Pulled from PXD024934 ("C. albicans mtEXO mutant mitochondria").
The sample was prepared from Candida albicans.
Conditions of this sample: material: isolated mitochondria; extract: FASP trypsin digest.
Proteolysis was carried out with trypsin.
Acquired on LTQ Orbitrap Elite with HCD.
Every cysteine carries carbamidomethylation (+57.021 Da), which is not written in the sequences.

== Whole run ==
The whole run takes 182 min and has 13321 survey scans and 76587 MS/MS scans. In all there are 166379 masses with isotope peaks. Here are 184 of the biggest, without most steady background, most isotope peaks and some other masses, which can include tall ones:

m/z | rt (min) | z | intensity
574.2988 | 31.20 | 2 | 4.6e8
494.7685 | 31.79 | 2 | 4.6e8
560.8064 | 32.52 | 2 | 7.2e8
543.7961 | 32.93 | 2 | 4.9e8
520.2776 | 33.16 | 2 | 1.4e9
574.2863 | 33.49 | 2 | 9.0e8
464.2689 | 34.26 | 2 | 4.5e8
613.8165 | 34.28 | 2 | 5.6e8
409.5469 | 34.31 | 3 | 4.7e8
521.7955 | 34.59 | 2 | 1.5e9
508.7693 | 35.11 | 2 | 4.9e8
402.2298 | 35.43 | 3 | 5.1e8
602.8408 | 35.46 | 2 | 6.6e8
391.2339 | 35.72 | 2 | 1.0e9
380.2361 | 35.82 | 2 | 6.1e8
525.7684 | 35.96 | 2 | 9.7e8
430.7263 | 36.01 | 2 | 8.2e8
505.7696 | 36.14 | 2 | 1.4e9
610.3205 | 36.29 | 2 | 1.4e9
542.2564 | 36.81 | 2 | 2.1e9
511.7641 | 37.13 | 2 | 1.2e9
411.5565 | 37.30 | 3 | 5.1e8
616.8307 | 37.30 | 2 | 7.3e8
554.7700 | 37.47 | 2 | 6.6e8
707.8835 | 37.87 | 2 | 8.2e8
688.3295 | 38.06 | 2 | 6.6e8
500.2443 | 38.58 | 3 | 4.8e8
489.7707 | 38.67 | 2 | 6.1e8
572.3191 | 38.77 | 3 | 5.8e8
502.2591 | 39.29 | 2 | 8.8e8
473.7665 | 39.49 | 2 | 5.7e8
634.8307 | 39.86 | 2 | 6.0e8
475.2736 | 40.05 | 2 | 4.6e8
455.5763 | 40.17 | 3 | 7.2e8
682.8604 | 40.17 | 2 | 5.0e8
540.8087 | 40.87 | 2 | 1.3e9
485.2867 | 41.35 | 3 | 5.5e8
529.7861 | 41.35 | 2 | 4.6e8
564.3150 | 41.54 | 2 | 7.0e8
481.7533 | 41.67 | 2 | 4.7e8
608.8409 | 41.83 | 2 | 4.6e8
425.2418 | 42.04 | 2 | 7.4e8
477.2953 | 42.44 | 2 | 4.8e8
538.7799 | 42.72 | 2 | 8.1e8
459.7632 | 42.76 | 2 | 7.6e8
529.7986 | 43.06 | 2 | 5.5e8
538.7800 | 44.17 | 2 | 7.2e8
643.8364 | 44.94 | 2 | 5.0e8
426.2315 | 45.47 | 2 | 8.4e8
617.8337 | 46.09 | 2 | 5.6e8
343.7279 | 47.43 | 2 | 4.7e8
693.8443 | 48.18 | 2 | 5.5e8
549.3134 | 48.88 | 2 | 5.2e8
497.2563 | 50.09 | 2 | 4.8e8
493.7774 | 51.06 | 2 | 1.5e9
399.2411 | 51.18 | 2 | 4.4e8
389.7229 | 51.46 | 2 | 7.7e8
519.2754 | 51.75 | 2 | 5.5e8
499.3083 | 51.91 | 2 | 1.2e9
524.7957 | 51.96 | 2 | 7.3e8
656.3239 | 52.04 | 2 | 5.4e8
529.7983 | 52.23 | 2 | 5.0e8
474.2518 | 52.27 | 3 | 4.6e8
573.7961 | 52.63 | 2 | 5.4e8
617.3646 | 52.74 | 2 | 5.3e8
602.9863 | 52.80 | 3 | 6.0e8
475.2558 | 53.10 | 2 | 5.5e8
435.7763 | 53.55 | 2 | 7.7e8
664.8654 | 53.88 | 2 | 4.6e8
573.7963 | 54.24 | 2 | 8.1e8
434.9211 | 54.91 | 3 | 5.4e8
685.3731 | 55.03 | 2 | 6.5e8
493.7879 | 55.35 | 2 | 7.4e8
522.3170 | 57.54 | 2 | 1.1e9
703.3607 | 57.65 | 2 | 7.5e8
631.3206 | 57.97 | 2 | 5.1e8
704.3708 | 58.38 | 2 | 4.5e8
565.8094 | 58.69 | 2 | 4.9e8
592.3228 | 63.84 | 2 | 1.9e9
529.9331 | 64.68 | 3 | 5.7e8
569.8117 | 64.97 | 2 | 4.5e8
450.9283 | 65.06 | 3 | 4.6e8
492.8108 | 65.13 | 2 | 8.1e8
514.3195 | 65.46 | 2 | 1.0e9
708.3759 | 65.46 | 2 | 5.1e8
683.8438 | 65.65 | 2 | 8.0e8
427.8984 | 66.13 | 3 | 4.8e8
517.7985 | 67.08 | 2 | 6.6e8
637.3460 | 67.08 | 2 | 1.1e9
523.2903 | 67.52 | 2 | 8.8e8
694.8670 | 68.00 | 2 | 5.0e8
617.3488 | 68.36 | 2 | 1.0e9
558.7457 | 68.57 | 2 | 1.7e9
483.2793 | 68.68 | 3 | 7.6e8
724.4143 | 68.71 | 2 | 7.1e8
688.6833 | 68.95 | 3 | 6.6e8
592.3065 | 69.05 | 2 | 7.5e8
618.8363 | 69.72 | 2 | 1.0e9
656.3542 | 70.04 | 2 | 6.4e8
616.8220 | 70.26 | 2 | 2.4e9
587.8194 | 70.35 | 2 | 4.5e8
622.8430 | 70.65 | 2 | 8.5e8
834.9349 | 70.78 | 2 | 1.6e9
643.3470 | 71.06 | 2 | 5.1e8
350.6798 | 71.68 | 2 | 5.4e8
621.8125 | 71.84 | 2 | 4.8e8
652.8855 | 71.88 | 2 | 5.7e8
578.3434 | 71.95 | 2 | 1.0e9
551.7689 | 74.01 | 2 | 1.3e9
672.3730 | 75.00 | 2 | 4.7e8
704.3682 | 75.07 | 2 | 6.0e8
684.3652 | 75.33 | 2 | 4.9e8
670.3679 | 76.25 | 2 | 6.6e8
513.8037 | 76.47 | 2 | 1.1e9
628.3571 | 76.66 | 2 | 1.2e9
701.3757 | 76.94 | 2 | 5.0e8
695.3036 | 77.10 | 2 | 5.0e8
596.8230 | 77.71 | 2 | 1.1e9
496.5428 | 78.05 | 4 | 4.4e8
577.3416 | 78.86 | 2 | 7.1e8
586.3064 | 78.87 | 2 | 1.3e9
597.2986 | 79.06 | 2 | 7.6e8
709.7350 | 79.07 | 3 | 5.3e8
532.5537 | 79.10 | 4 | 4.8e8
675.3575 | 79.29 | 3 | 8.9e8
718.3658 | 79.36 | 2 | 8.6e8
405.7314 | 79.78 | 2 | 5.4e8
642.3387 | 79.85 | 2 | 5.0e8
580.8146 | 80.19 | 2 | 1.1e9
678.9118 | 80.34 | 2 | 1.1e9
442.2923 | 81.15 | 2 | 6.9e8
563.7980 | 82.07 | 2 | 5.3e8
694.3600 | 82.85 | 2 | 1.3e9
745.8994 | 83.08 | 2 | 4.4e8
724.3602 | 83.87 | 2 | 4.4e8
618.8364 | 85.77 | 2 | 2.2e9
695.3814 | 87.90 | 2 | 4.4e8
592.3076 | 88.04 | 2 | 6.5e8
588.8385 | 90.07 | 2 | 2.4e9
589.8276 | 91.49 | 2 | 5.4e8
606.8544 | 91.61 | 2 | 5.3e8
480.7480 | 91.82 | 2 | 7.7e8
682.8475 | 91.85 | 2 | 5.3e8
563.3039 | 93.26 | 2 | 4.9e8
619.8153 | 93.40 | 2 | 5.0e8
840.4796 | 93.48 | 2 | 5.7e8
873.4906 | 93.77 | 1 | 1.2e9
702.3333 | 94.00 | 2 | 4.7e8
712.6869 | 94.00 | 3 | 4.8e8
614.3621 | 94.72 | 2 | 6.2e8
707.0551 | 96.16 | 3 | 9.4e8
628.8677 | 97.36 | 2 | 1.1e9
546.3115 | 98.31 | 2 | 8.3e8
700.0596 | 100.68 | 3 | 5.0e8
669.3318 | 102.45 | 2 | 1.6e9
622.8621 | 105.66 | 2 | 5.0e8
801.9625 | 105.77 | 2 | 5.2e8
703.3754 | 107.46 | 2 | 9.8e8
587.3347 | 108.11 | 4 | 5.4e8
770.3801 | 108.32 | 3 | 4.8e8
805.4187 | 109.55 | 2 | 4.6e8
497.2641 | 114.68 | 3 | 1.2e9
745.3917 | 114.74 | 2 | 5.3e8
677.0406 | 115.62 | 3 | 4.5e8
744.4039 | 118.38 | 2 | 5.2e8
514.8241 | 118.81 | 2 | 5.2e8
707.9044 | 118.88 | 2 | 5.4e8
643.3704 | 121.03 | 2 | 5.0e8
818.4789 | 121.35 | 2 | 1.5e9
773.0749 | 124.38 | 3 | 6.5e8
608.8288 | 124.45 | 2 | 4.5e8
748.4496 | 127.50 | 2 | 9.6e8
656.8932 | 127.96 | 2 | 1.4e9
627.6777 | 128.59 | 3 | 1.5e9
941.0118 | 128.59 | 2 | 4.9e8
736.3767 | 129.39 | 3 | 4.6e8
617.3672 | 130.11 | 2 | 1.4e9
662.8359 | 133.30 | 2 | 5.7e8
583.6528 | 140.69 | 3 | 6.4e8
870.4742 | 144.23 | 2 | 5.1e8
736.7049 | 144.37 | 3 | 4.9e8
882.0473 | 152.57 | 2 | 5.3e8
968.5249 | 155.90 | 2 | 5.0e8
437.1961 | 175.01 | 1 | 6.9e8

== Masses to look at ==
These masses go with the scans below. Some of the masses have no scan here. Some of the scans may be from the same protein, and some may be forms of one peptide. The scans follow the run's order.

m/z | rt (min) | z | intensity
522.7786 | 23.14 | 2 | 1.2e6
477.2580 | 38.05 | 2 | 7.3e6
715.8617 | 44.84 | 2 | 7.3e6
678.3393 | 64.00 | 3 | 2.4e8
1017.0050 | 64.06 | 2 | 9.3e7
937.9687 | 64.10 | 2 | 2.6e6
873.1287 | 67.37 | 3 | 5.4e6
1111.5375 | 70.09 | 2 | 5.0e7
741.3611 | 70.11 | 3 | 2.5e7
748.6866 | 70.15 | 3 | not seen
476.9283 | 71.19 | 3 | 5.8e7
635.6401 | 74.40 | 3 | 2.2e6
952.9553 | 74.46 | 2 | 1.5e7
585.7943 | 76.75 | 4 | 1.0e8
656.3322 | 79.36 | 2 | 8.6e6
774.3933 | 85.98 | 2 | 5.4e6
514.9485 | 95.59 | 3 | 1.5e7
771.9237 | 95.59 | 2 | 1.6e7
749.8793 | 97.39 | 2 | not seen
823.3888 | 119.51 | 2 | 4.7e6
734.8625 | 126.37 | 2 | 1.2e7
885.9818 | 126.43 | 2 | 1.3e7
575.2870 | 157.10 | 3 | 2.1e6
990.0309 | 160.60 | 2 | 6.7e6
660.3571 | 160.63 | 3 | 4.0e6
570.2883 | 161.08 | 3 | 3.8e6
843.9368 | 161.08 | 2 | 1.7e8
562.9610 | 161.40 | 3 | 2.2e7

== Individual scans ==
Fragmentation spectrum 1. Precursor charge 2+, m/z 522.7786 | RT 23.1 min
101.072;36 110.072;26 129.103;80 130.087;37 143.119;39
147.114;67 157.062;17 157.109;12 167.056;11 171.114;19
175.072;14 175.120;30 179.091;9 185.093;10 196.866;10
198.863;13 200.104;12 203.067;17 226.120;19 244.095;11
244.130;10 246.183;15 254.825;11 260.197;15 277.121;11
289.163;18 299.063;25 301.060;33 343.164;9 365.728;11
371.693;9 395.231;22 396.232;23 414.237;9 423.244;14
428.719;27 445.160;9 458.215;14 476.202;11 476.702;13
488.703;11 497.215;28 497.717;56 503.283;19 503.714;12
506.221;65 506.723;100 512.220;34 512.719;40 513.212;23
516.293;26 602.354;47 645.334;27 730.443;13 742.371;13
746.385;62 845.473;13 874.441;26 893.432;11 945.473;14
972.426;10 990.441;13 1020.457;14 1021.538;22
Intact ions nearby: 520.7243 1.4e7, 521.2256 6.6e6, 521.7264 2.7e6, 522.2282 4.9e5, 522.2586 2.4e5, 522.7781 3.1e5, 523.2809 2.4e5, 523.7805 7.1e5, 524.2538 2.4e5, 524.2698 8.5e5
What each peak is:
101.072	imm Q
143.119	a2
157.109	y1-H2O
171.114	b2
175.120	y1
289.163	y2
428.719	y7-H2O++
516.293	y4
645.334	y5
746.385	y6
874.441	y7
945.473	y8
Candidates:
#1 VAQTENLNR, probability 99%
From: Alp1p (ALP1, Q59WG4)

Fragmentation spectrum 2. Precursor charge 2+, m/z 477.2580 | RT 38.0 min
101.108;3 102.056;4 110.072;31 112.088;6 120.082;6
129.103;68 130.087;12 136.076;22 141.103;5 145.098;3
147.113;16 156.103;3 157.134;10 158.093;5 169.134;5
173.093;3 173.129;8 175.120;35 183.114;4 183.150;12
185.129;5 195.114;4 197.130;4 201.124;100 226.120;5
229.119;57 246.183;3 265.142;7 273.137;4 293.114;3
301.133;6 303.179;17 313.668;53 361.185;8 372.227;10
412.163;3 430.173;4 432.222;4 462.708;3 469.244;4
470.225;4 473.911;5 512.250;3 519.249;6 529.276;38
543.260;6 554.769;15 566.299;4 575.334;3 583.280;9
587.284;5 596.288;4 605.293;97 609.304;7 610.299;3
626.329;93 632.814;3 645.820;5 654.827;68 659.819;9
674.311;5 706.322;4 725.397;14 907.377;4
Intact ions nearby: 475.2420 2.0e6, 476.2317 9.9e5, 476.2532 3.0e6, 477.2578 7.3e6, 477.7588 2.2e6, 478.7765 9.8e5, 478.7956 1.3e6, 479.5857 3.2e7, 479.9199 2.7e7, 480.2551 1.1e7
What each peak is:
102.056	imm E
112.088	imm R-NH3
158.093	y1-NH3
169.134	int. VP-CO
175.120	y1
195.114	int. PP
197.130	int. VP
201.124	a2
229.119	b2
265.142	y4++
303.179	y2
313.668	y5++
432.222	y3
512.250	y4-NH3
529.276	y4
609.304	y5-NH3
626.329	y5
725.397	y6
Candidates:
#1 DIVPPEQR, probability 99%
From: Tom22p (TOM22, Q59LZ9)

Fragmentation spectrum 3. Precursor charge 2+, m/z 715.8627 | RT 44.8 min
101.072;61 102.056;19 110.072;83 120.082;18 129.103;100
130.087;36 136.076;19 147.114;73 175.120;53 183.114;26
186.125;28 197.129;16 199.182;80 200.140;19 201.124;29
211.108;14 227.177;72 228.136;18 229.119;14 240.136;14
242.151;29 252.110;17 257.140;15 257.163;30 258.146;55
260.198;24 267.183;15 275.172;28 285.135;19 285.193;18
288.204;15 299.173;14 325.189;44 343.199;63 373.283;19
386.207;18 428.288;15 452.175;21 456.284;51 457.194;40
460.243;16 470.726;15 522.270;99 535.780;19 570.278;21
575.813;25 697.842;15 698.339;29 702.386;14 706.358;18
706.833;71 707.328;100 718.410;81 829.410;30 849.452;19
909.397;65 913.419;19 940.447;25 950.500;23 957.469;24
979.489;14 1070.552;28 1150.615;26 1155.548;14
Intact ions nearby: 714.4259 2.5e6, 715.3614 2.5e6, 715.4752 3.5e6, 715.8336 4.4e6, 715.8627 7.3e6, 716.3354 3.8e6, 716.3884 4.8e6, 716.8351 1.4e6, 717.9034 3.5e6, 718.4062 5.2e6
What each peak is:
101.072	imm Q
102.056	a1
110.072	imm H
120.082	imm F
129.103	y1-H2O
130.087	y1-NH3
147.114	y1
201.124	a2
211.108	b2-H2O
229.119	b2
257.163	y2-H2O
258.146	y2-NH3
275.172	y2
299.173	int. ANL
386.207	y3-H2O
702.386	y6
706.358	precursor-H2O++
849.452	y7
913.419	b8
950.500	y8
1155.548	b10
Candidates:
#1 EVNHTFANLEQK as its M+1 isotope, probability 99%
From: Alternative oxidase 2, mitochondrial (AOX2, Q9UV71)

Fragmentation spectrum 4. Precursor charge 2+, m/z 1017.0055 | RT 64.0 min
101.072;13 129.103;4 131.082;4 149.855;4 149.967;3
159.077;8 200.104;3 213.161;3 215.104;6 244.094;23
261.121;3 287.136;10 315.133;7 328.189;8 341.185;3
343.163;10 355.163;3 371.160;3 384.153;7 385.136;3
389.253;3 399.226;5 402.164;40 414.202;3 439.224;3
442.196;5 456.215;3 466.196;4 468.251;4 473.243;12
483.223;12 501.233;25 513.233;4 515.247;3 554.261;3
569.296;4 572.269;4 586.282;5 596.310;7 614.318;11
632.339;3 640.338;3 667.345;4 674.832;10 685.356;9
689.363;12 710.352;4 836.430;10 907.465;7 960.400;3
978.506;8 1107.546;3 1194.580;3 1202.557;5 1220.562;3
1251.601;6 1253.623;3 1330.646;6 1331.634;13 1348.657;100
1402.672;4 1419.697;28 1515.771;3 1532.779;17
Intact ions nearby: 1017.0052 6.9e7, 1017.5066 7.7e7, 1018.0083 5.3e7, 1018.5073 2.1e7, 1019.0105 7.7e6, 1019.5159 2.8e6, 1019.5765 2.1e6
What each peak is:
101.072	imm Q
129.103	y1-H2O
131.082	a2
159.077	b2
200.104	int. AQ
213.161	int. VL
215.104	int. DV
244.094	int. QD
287.136	b3
315.133	int. AQD
328.189	int. DVL
343.163	int. QDV
371.160	int. PGSE
384.153	b4-H2O
385.136	b4-NH3
389.253	y3
399.226	int. DVLA
402.164	b4
414.202	int. AQDV
442.196	int. PGSEA
483.223	b5-H2O
501.233	b5
513.233	int. PGSEAA
596.310	b6-H2O
614.318	b6
632.339	y5
667.345	b7-H2O
674.832	y13++
685.356	b7
689.363	y6
710.352	y14++
836.430	y7
907.465	y8
978.506	y9
1107.546	y10
1194.580	y11
1251.601	y12
1330.646	y13-H2O
1331.634	y13-NH3
1348.657	y13
1402.672	y14-NH3
1419.697	y14
1532.779	y15
Candidates:
#1 SAQDVLAPGSEAAFGNENKK, probability 99%
From: Tom22p (TOM22, Q59LZ9)

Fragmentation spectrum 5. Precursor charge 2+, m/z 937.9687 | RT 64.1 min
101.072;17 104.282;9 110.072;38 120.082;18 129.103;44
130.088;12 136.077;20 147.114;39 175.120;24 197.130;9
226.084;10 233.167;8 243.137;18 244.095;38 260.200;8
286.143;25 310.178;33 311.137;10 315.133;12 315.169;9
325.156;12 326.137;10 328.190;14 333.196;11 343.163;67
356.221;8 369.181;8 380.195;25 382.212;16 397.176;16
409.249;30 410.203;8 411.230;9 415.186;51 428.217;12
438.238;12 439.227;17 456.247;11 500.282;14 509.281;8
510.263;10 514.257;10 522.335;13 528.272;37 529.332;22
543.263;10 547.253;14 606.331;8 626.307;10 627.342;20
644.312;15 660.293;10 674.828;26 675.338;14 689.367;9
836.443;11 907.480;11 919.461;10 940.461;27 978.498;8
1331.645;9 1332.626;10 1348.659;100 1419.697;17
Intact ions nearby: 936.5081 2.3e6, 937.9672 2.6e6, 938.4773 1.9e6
Relative to scan 4, the neutral mass is about 158.07 Da lighter. The peaks in common include scan 4's y6, y13, y13++ and y14. Moved by the same mass: scan 4's b4 to 244.095 (b2 here), b5 to 343.163 (b3 here), b6 to 456.247 (b4 here).
What each peak is:
101.072	a1
120.082	imm F
129.103	y1-H2O
130.088	y1-NH3
147.114	y1
226.084	b2-H2O
244.095	b2
315.169	a3
325.156	b3-H2O
326.137	b3-NH3
328.190	int. DVL
343.163	b3
438.238	b4-H2O
456.247	b4
500.282	y4-H2O
509.281	b5-H2O
510.263	b5-NH3
606.331	b6-H2O
626.307	y12++
674.828	y13++
689.367	y6
1348.659	y13
1419.697	y14
Candidates:
#1 QDVLAPGSEAAFGNENKK, probability 99%
From: Tom22p (TOM22, Q59LZ9)

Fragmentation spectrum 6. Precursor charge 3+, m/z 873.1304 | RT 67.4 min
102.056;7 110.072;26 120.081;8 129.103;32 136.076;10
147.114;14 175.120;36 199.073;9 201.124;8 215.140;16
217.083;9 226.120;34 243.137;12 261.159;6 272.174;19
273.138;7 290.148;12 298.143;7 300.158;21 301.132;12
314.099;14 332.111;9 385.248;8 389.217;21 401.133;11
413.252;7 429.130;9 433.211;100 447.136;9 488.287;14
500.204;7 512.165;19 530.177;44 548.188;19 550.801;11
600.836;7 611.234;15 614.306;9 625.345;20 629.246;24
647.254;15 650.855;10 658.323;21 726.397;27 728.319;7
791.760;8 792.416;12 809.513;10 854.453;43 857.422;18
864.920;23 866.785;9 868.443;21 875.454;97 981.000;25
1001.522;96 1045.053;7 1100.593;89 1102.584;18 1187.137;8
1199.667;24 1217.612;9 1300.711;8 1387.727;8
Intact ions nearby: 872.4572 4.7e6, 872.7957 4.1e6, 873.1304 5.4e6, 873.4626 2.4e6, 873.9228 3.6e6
What each peak is:
102.056	imm E
110.072	imm H
129.103	y1-H2O
147.114	y1
215.140	a2
243.137	b2
300.158	b3
866.785	precursor-NH3+++
868.443	y15++
981.000	y17++
1045.053	y18++
1187.137	y21++
1217.612	y10
1387.727	y12
Candidates:
#1 IEGLNKPQPNHGINVMRPTGWEK as its M+2 isotope, probability 90%
From: Alternative oxidase 2, mitochondrial (AOX2, Q9UV71)

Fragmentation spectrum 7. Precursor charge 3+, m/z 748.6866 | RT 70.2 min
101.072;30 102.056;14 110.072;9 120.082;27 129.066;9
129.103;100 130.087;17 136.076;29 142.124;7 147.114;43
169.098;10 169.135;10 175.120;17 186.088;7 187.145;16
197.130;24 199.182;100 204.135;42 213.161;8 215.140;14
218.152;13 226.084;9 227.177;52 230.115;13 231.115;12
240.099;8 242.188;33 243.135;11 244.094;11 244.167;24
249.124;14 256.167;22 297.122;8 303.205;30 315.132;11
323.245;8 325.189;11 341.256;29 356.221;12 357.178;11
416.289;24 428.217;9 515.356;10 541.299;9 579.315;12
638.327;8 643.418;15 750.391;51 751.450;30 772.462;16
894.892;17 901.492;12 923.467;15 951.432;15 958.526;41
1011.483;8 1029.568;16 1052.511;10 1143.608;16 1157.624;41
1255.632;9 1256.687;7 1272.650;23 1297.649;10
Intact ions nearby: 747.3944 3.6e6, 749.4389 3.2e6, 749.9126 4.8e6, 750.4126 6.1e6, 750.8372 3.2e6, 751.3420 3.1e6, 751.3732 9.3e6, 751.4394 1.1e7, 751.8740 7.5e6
What each peak is:
101.072	imm Q
102.056	imm E
120.082	imm F
129.103	y1-H2O
130.087	y1-NH3
147.114	y1
187.145	a2
197.130	b2-H2O
215.140	b2
218.152	y2
325.189	b3-H2O
894.892	y15++
951.432	y16++
Candidates:
#1 LTQIDDETQQQFENQSVAK plus a sodium ion in place of a proton (+21.982 Da), site not determined, probability 40%
From: Tom22p (TOM22, Q59LZ9), if the peptide is right

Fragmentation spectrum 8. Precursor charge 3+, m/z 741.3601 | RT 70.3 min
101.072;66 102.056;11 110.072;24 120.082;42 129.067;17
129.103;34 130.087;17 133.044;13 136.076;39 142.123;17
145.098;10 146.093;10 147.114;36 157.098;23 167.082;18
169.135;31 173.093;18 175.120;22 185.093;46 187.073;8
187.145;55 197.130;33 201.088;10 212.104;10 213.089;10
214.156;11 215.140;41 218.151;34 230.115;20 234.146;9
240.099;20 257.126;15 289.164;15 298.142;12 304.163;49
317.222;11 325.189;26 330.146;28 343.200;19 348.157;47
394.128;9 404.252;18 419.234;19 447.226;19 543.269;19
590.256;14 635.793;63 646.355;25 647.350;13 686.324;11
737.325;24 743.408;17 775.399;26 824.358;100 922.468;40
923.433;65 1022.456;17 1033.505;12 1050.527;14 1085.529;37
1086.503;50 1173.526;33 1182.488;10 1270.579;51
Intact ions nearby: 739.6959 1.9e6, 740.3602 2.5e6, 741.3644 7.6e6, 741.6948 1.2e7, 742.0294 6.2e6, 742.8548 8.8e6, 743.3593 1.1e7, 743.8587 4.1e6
What each peak is:
101.072	imm Q
102.056	imm E
120.082	imm F
129.103	y1-H2O
130.087	y1-NH3
147.114	y1
187.145	a2
197.130	b2-H2O
215.140	b2
218.151	y2
317.222	y3
325.189	b3-H2O
343.200	b3
404.252	y4
646.355	y6
775.399	y7
922.468	y8
1033.505	y9-NH3
1050.527	y9
Candidates:
#1 LTQIDDETQQQFENQSVAK, probability 99%
From: Tom22p (TOM22, Q59LZ9)

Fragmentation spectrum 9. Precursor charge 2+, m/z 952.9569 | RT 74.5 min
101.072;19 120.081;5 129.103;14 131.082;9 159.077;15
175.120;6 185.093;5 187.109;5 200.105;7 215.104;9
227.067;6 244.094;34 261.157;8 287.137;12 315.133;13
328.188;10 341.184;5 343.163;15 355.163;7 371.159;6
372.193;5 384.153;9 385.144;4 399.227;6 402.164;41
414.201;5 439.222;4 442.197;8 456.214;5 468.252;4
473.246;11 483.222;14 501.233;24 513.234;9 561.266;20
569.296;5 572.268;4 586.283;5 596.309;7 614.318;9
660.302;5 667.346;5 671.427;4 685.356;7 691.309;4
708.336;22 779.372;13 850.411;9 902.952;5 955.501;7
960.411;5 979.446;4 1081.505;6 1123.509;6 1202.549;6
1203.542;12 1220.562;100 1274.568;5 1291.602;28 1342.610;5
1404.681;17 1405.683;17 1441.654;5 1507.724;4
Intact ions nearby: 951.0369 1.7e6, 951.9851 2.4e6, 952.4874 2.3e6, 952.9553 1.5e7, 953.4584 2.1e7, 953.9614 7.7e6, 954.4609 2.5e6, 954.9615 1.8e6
Compared with scan 4, the neutral mass is about 128.10 Da lighter. Shared peaks include that scan's b2, b3, b4, b5, b6 and b7. Shifted by that mass: scan 4's y3 to 261.157 (y2 here), y6 to 561.266 (y5 here), y7 to 708.336 (y6 here), y8 to 779.372 (y7 here), y9 to 850.411 (y8 here).
What each peak is:
101.072	imm Q
120.081	imm F
129.103	y1-H2O
131.082	a2
159.077	b2
187.109	int. DV-CO
200.105	int. AQ
215.104	int. DV
244.094	int. QD
261.157	y2
287.137	b3
315.133	int. AQD
328.188	int. DVL
343.163	int. QDV
371.159	int. PGSE
372.193	y3-H2O
384.153	b4-H2O
399.227	int. DVLA
402.164	b4
414.201	int. AQDV
442.197	int. PGSEA
483.222	b5-H2O
501.233	b5
513.234	int. PGSEAA
561.266	y5
596.309	b6-H2O
614.318	b6
667.346	b7-H2O
685.356	b7
691.309	y6-NH3
708.336	y6
779.372	y7
850.411	y8
979.446	y9
1123.509	y11
1202.549	y12-H2O
1203.542	y12-NH3
1220.562	y12
1274.568	y13-NH3
1291.602	y13
1404.681	y14
1405.683	y14 isotope
Candidates:
#1 SAQDVLAPGSEAAFGNENK, probability 99%
From: Tom22p (TOM22, Q59LZ9)

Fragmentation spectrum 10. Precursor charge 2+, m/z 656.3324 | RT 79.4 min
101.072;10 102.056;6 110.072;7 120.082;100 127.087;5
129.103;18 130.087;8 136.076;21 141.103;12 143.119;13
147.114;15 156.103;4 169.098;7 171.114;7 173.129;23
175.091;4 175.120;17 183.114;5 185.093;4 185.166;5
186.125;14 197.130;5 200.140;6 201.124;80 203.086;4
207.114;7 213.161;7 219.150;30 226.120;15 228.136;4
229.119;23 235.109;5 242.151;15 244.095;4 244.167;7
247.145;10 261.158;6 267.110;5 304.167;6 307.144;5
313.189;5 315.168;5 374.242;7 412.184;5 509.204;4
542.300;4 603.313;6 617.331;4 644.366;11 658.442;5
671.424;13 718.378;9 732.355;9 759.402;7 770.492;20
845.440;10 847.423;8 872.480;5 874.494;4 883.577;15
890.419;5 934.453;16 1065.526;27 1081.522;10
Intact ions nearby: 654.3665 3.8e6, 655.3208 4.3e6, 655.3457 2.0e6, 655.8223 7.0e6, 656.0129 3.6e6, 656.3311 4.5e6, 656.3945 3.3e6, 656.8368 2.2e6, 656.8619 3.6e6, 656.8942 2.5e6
What each peak is:
102.056	imm E
120.082	imm F
136.076	imm Y
175.120	y1
219.150	a2
247.145	b2
304.167	b3
603.313	y5
732.355	y6
845.440	y7
1065.526	y9
Candidates:
#1 FVGYLEEEAVR, probability 90%
From: Alternative oxidase 2, mitochondrial (AOX2, Q9UV71) (or a close relative)
Another precursor seems to contribute: DIFSETNENLK (2+), giving y1 147.114, b2 229.119, y3 374.242, y5 617.331, y6 718.378, y7 847.423, y8 934.453, y9 1081.522

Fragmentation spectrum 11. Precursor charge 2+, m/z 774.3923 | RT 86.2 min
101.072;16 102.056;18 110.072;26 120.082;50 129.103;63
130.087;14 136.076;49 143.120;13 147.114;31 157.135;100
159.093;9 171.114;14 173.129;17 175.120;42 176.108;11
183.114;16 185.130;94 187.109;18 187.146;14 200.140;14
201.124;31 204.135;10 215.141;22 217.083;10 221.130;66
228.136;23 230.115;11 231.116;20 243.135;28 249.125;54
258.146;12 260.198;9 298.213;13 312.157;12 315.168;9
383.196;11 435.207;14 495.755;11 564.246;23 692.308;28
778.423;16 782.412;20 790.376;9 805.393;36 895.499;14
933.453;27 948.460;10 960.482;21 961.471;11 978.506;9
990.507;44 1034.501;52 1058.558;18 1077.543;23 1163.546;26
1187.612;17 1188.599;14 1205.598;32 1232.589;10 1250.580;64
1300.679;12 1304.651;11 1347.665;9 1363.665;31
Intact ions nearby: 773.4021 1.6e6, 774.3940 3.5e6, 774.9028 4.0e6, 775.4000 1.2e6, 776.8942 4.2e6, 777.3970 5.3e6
What each peak is:
101.072	imm Q
102.056	imm E
157.135	a2
175.120	y1
185.130	b2
298.213	b3
435.207	y3
564.246	y4
692.308	y5
805.393	y6
933.453	y7
1034.501	y8
1163.546	y9
1250.580	y10
1363.665	y11
Candidates:
#1 AILSETQLQEMER, probability 99%
From: Tom22p (TOM22, Q59LZ9)

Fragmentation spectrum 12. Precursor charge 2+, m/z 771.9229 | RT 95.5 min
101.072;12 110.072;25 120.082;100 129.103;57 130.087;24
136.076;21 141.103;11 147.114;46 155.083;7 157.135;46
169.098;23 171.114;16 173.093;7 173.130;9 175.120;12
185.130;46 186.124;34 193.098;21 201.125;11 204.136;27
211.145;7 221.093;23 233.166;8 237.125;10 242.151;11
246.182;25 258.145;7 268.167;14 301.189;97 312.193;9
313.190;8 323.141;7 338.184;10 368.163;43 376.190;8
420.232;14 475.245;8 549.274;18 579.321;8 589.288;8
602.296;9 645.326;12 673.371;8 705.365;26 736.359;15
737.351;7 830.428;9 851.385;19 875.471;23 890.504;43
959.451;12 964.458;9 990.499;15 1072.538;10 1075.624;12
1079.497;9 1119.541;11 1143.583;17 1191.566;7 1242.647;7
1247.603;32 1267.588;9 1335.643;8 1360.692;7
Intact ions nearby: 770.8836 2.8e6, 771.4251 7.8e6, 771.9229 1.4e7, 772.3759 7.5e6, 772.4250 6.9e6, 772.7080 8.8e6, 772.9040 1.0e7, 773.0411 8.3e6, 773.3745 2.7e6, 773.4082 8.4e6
What each peak is:
110.072	imm H
129.103	y1-H2O
130.087	y1-NH3
136.076	imm Y
147.114	y1
186.124	y2-H2O
204.136	y2
237.125	a2
268.167	int. AVP
301.189	y3
338.184	int. SHL
602.296	b5
959.451	b8
1072.538	b9
1143.583	b10
1242.647	b11
Candidates:
#1 TYSHLLDELAVPGK, probability 90%
From: Alternative oxidase 2, mitochondrial (AOX2, Q9UV71)

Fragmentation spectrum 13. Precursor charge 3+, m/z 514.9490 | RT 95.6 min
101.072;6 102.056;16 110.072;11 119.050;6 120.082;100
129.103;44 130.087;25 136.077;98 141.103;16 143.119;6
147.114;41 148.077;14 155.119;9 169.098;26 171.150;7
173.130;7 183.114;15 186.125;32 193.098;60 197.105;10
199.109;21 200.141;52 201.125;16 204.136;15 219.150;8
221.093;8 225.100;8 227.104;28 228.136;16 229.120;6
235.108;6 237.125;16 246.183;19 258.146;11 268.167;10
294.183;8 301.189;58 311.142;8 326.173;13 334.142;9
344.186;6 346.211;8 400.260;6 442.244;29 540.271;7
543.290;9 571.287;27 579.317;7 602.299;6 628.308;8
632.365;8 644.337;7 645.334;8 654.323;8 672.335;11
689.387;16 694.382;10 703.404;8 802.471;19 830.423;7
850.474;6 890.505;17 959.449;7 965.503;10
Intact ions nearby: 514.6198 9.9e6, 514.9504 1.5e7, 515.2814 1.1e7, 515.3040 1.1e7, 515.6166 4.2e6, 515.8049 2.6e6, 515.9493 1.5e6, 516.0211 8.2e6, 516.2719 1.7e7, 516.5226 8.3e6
Same neutral mass as scan 12, in a different charge state and at about the same time. Recurring here: scan 12's b5, b8, y1, y2 and y3.
What each peak is:
102.056	imm E
110.072	imm H
129.103	y1-H2O
130.087	y1-NH3
136.077	imm Y
147.114	y1
186.125	y2-H2O
204.136	y2
237.125	a2
268.167	int. AVP
301.189	y3
334.142	b3-H2O
400.260	y4
602.299	b5
959.449	b8
Candidates:
#1 TYSHLLDELAVPGK, probability 90%
From: Alternative oxidase 2, mitochondrial (AOX2, Q9UV71)

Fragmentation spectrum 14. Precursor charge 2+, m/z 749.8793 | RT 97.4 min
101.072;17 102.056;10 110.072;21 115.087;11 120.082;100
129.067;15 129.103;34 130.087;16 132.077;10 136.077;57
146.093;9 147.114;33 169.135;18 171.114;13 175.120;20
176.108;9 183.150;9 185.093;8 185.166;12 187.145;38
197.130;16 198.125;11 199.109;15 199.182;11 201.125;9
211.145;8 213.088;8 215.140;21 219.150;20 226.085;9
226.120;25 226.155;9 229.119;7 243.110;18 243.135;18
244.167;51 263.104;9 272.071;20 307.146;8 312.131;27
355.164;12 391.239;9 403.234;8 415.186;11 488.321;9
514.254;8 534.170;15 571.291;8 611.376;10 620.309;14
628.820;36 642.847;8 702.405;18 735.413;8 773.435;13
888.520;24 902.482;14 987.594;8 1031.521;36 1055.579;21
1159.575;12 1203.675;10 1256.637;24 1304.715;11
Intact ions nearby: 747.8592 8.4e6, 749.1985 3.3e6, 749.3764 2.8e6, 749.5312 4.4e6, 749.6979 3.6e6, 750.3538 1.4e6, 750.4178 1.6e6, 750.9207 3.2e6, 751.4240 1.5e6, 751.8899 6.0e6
What each peak is:
101.072	a1
120.082	imm F
129.103	y1-H2O
130.087	y1-NH3
136.077	imm Y
147.114	y1
226.155	y2-H2O
244.167	y2
272.071	b2-NH3
534.170	b4-NH3
735.413	y7
Candidates:
#1 QCFDLVTGYAVPK as its M+1 isotope, probability 55%
From: Alternative oxidase 2, mitochondrial (AOX2, Q9UV71), if the peptide is right

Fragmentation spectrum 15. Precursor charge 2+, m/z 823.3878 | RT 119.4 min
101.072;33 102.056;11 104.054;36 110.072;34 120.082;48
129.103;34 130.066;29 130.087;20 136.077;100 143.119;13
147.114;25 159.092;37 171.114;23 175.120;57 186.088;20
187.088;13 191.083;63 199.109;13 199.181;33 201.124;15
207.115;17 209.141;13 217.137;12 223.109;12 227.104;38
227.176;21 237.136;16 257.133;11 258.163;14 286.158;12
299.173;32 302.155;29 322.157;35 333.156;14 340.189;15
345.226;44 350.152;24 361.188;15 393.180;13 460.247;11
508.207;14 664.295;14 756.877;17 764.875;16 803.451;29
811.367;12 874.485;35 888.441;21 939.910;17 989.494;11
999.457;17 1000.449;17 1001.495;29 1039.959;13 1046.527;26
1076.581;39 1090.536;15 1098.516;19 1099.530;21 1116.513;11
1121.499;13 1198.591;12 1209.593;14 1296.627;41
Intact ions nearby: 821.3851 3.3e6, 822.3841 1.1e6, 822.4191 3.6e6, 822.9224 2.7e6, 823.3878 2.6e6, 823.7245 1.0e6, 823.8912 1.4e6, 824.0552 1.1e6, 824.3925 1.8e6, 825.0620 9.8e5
What each peak is:
120.082	imm F
136.077	imm Y
159.092	imm W
175.120	y1
322.157	a2
345.226	y3
350.152	b2
460.247	y4
803.451	y7
874.485	y8
989.494	y9
1046.527	y10
1209.593	y11
1296.627	y12
Candidates:
#1 YWSYGDAPFVDGIR, probability 99%
From: Alp1p (ALP1, Q59WG4)
Another precursor seems to contribute: IGQFVVSTFGVDMDK (2+), giving y1 147.114, b2 171.114, b3 299.173, y3 393.180, y4 508.207, y6 664.295, y7 811.367, y10 1098.516

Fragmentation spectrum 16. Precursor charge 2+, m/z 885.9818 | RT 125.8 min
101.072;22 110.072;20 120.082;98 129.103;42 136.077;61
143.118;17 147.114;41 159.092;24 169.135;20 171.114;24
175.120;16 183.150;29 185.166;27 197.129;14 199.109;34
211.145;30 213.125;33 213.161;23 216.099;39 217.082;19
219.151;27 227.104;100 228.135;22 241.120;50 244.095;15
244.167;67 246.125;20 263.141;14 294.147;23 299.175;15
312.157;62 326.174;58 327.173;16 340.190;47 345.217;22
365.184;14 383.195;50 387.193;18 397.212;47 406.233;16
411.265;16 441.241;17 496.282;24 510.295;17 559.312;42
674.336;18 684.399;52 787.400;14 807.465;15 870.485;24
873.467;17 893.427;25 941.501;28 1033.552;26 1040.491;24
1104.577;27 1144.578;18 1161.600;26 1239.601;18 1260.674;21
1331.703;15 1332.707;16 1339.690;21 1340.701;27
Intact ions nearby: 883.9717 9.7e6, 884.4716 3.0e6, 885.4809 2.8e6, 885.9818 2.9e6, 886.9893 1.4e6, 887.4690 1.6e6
What each peak is:
101.072	imm Q
129.103	y1-H2O
136.077	imm Y
147.114	y1
159.092	imm W
183.150	a2
211.145	b2
244.167	y2
299.175	int. AVQ
326.174	int. PEV
340.190	b3
345.217	y3
397.212	int. PEVA
441.241	int. PELT
496.282	int. PEVAV
510.295	b5
684.399	y6
870.485	y7
1033.552	y8
1144.578	y9-NH3
1161.600	y9
1260.674	y10
1331.703	y11
1332.707	y11 isotope
Candidates:
#1 IPEVAVQYWPELTPK as its M+1 isotope, probability 99%
From: Alternative oxidase 2, mitochondrial (AOX2, Q9UV71)

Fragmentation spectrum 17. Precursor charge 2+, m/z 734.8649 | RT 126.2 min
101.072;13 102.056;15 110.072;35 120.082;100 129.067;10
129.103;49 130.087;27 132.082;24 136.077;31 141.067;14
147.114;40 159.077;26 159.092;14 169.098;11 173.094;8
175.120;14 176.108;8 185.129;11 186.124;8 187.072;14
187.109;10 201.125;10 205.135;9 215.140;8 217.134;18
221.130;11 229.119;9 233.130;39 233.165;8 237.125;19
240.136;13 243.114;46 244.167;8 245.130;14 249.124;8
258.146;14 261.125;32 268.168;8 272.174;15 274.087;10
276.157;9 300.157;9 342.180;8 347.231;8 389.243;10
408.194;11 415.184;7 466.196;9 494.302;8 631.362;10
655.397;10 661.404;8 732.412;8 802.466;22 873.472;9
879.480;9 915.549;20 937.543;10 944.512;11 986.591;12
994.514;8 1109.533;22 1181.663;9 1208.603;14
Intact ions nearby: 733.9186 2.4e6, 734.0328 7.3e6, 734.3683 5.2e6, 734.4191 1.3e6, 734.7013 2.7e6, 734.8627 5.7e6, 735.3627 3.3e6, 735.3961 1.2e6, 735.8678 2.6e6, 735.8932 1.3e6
What each peak is: none made
Candidates: no peptide assigned

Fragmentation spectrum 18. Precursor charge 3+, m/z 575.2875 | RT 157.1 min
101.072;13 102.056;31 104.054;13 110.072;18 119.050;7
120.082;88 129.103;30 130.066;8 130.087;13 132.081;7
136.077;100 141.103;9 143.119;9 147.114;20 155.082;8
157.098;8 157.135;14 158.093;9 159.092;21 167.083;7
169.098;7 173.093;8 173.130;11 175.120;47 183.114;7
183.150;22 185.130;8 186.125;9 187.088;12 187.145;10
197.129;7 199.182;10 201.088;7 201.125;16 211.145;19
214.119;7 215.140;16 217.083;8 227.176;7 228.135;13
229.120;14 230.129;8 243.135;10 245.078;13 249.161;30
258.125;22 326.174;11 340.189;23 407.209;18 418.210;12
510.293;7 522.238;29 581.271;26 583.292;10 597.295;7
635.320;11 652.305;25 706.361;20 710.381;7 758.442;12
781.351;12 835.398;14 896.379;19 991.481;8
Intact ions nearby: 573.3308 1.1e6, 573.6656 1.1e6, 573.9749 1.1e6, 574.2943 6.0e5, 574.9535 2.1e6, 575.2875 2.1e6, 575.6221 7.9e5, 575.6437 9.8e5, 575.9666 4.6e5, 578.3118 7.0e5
What each peak is:
102.056	imm E
136.077	imm Y
158.093	y1-NH3
159.092	imm W
175.120	y1
230.129	a2
258.125	b2
418.210	y3
581.271	y4
583.292	b5-H2O
652.305	y5
781.351	y6
896.379	y7
Candidates:
#1 AWIETLLDEAYNER as its M+1 isotope, probability 99%
From: Alternative oxidase 2, mitochondrial (AOX2, Q9UV71)

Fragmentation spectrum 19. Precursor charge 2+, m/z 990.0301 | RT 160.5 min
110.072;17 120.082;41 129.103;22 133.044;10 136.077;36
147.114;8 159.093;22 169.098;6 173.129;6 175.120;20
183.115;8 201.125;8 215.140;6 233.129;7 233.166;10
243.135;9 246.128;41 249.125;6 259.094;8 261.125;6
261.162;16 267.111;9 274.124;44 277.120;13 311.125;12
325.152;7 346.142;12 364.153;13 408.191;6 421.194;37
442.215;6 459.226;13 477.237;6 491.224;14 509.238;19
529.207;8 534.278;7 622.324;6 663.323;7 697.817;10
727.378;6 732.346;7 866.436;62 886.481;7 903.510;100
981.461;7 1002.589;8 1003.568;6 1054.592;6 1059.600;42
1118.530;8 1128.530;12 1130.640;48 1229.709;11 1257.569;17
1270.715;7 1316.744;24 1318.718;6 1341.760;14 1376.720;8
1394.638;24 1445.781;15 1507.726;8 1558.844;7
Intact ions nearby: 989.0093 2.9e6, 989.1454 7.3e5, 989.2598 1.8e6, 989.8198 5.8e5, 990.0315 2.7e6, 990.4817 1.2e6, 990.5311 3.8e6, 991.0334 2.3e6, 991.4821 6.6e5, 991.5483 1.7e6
What each peak is:
120.082	imm F
133.044	a1
175.120	y1
215.140	int. LE-CO
233.166	int. IF-CO
243.135	int. LE
246.128	a2
261.162	int. IF
274.124	b2
421.194	b3
477.237	int. FLES
534.278	b4
663.323	b5
732.346	b6-H2O
886.481	y9-NH3
903.510	y9
1002.589	y10
1059.600	y11
1130.640	y12
1229.709	y13
1316.744	y14
1445.781	y15
Candidates:
#1 CIFLESVAGVPGSVAGFLR, probability 99%
From: Alternative oxidase 2, mitochondrial (AOX2, Q9UV71)

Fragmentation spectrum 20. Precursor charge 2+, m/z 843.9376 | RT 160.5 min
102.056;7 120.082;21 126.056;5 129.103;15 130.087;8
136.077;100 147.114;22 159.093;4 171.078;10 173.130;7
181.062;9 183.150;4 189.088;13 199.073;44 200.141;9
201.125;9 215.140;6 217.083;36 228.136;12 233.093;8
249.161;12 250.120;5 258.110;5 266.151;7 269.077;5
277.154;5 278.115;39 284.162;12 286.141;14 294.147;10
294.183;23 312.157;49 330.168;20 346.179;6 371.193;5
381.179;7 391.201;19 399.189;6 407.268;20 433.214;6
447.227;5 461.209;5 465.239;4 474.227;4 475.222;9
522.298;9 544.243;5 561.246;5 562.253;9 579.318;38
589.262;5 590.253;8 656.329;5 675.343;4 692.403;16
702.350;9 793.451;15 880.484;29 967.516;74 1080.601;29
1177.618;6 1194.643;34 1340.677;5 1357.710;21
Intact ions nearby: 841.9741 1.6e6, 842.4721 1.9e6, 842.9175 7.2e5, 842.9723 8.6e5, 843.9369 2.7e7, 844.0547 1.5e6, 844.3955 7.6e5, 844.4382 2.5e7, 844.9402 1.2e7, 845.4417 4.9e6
What each peak is:
102.056	a1
120.082	imm F
129.103	y1-H2O
130.087	y1-NH3
136.077	imm Y
147.114	y1
173.130	int. SI-CO
189.088	a2
199.073	b2-H2O
200.141	int. NL-CO
201.125	int. SI
215.140	int. TI
217.083	b2
228.136	int. NL
250.120	int. YN-CO
277.154	y2-NH3
278.115	int. YN
286.141	int. IGD
294.183	y2
312.157	b3-H2O
330.168	b3
391.201	int. IYN
407.268	y3
433.214	int. GDLF
475.222	b4-H2O
522.298	y4
579.318	y5
589.262	b5-H2O
590.253	b5-NH3
692.403	y6
702.350	b6-H2O
793.451	y7
880.484	y8
967.516	y9
1080.601	y10
1177.618	y11-NH3
1194.643	y11
1340.677	y12-NH3
1357.710	y12
Candidates:
#1 ESIYNLSSTIGDLFK, probability 99%
From: Tom22p (TOM22, Q59LZ9)

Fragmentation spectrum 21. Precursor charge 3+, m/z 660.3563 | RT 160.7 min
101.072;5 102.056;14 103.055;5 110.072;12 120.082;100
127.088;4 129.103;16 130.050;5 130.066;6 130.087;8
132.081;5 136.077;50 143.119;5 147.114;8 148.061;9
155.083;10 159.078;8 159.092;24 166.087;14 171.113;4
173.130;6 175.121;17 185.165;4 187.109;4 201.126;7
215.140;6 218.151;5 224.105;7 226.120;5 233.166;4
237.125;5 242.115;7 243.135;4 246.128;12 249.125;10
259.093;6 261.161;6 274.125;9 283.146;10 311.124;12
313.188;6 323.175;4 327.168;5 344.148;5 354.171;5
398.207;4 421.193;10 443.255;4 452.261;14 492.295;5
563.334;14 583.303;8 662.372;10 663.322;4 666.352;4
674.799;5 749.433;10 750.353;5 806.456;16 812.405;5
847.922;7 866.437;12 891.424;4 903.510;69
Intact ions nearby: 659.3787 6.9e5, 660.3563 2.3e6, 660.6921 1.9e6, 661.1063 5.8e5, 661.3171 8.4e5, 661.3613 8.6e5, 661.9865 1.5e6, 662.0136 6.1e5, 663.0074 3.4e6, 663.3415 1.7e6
Same neutral mass as scan 19, at another charge and at about the same time. Recurring here: scan 19's b2, b3, b5, y1 and y9.
What each peak is:
102.056	imm E
120.082	imm F
127.088	int. PG-CO
143.119	int. VA-CO
155.083	int. PG
171.113	int. VA
175.121	y1
187.109	int. SV
215.140	int. LE-CO
224.105	int. PGS-H2O
233.166	int. IF-CO
242.115	int. PGS
243.135	int. LE
246.128	a2
261.161	int. IF
274.125	b2
421.193	b3
443.255	y9-H2O++
452.261	y9++
492.295	y4
563.334	y5
663.322	b5
749.433	y7
750.353	b6
806.456	y8
903.510	y9
Candidates:
#1 CIFLESVAGVPGSVAGFLR, probability 99%
From: Alternative oxidase 2, mitochondrial (AOX2, Q9UV71)

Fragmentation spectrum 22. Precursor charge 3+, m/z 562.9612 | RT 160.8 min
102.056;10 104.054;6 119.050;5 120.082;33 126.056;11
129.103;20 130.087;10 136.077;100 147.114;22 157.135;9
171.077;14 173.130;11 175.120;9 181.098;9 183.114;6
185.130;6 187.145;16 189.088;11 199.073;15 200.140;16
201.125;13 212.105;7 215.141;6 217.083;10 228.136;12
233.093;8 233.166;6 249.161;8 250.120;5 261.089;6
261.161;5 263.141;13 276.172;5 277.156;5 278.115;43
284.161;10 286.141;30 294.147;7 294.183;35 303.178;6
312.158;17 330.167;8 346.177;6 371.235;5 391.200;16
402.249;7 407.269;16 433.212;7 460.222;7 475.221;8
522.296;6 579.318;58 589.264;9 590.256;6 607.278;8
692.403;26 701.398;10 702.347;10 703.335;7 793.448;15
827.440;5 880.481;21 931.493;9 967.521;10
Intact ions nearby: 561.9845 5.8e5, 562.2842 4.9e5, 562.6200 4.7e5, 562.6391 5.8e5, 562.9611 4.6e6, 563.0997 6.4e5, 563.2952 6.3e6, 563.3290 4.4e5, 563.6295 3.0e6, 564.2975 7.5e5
The same neutral mass as scan 20, at another charge and at about the same time. Shared peaks include that scan's y2, y3, y4, y5, y6, y7, y8 and y9.
What each peak is:
102.056	a1
120.082	imm F
129.103	y1-H2O
130.087	y1-NH3
136.077	imm Y
147.114	y1
173.130	int. SI-CO
183.114	int. SI-H2O
187.145	int. TI-CO
189.088	a2
199.073	b2-H2O
200.140	int. NL-CO
201.125	int. SI
215.141	int. TI
217.083	b2
228.136	int. NL
233.166	int. LF-CO
250.120	int. YN-CO
261.161	int. LF
276.172	y2-H2O
277.156	y2-NH3
278.115	int. YN
286.141	int. IGD
294.183	y2
312.158	b3-H2O
330.167	b3
391.200	int. IYN
407.269	y3
433.212	int. GDLF
475.221	b4-H2O
522.296	y4
579.318	y5
589.264	b5-H2O
607.278	b5
692.403	y6
702.347	b6-H2O
703.335	b6-NH3
793.448	y7
880.481	y8
967.521	y9
Candidates:
#1 ESIYNLSSTIGDLFK, probability 99%
From: Tom22p (TOM22, Q59LZ9)

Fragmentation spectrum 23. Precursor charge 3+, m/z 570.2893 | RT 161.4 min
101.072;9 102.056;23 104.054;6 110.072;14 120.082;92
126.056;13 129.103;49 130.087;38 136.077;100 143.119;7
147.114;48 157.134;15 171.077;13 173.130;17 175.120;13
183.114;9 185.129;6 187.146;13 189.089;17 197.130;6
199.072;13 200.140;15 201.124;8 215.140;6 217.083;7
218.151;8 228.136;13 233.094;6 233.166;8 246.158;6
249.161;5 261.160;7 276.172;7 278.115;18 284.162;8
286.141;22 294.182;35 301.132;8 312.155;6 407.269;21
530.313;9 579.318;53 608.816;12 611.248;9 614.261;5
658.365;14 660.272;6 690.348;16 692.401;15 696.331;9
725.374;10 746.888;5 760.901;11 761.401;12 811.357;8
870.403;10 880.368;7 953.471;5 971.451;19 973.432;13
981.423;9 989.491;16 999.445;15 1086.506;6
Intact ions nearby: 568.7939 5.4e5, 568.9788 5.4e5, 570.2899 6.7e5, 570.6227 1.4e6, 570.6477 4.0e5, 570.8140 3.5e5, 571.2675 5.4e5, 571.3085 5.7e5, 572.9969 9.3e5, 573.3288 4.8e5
What each peak is: none made
Candidates: no confident match

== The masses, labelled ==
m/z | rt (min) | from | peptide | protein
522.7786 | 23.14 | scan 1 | VAQTENLNR | ALP1
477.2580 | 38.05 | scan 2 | DIVPPEQR | TOM22
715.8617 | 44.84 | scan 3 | EVNHTFANLEQK as its M+1 isotope | AOX2
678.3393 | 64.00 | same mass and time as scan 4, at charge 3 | SAQDVLAPGSEAAFGNENKK | TOM22
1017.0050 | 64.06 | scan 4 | SAQDVLAPGSEAAFGNENKK | TOM22
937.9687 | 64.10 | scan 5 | QDVLAPGSEAAFGNENKK | TOM22
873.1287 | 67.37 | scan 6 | IEGLNKPQPNHGINVMRPTGWEK as its M+2 isotope | AOX2
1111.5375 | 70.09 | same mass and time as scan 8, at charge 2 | LTQIDDETQQQFENQSVAK | TOM22
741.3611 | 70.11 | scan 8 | LTQIDDETQQQFENQSVAK | TOM22
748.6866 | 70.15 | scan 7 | LTQIDDETQQQFENQSVAK with a sodium ion in place of a proton (+21.982 Da) (unlocalised) (only a guess) | TOM22, if the peptide is right
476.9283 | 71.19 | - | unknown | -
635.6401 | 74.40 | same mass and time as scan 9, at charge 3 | SAQDVLAPGSEAAFGNENK | TOM22
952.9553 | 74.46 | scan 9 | SAQDVLAPGSEAAFGNENK | TOM22
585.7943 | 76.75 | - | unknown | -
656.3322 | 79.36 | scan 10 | FVGYLEEEAVR | AOX2 (or a close relative)
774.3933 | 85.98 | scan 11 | AILSETQLQEMER | TOM22
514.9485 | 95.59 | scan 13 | TYSHLLDELAVPGK | AOX2
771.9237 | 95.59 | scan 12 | TYSHLLDELAVPGK | AOX2
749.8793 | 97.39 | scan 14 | QCFDLVTGYAVPK as its M+1 isotope (uncertain) | AOX2, if the peptide is right
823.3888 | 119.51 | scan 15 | YWSYGDAPFVDGIR | ALP1
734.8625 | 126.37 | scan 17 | unknown | -
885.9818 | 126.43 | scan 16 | IPEVAVQYWPELTPK as its M+1 isotope | AOX2
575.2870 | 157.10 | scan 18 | AWIETLLDEAYNER as its M+1 isotope | AOX2
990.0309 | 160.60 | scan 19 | CIFLESVAGVPGSVAGFLR | AOX2
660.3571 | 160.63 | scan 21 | CIFLESVAGVPGSVAGFLR | AOX2
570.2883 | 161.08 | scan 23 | unknown | -
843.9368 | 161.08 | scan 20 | ESIYNLSSTIGDLFK | TOM22
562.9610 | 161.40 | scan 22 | ESIYNLSSTIGDLFK | TOM22

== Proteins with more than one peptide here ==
- Scans 1 and 15: 2 peptides of Alp1p (ALP1, Q59WG4). These scans cover residues 35-43 and 219-232 of its 543 residues.
- Scans 2, 4, 5, 8, 9, 11, 20 and 22: 7 peptides of Tom22p (TOM22, Q59LZ9). These scans cover residues 4-22, 63-85, 112-124 and 131-150 of its 150 residues. Scan 7 may belong here too.
- Scans 3, 6, 10, 12, 13, 16, 18, 19 and 21: 7 peptides of Alternative oxidase 2, mitochondrial (AOX2, Q9UV71). These scans cover residues 162-180, 193-206, 251-275, 284-298, 317-328 and 338-360 of its 365 residues. 1 of the peptides could also come from a close relative. Scan 14 may belong here too.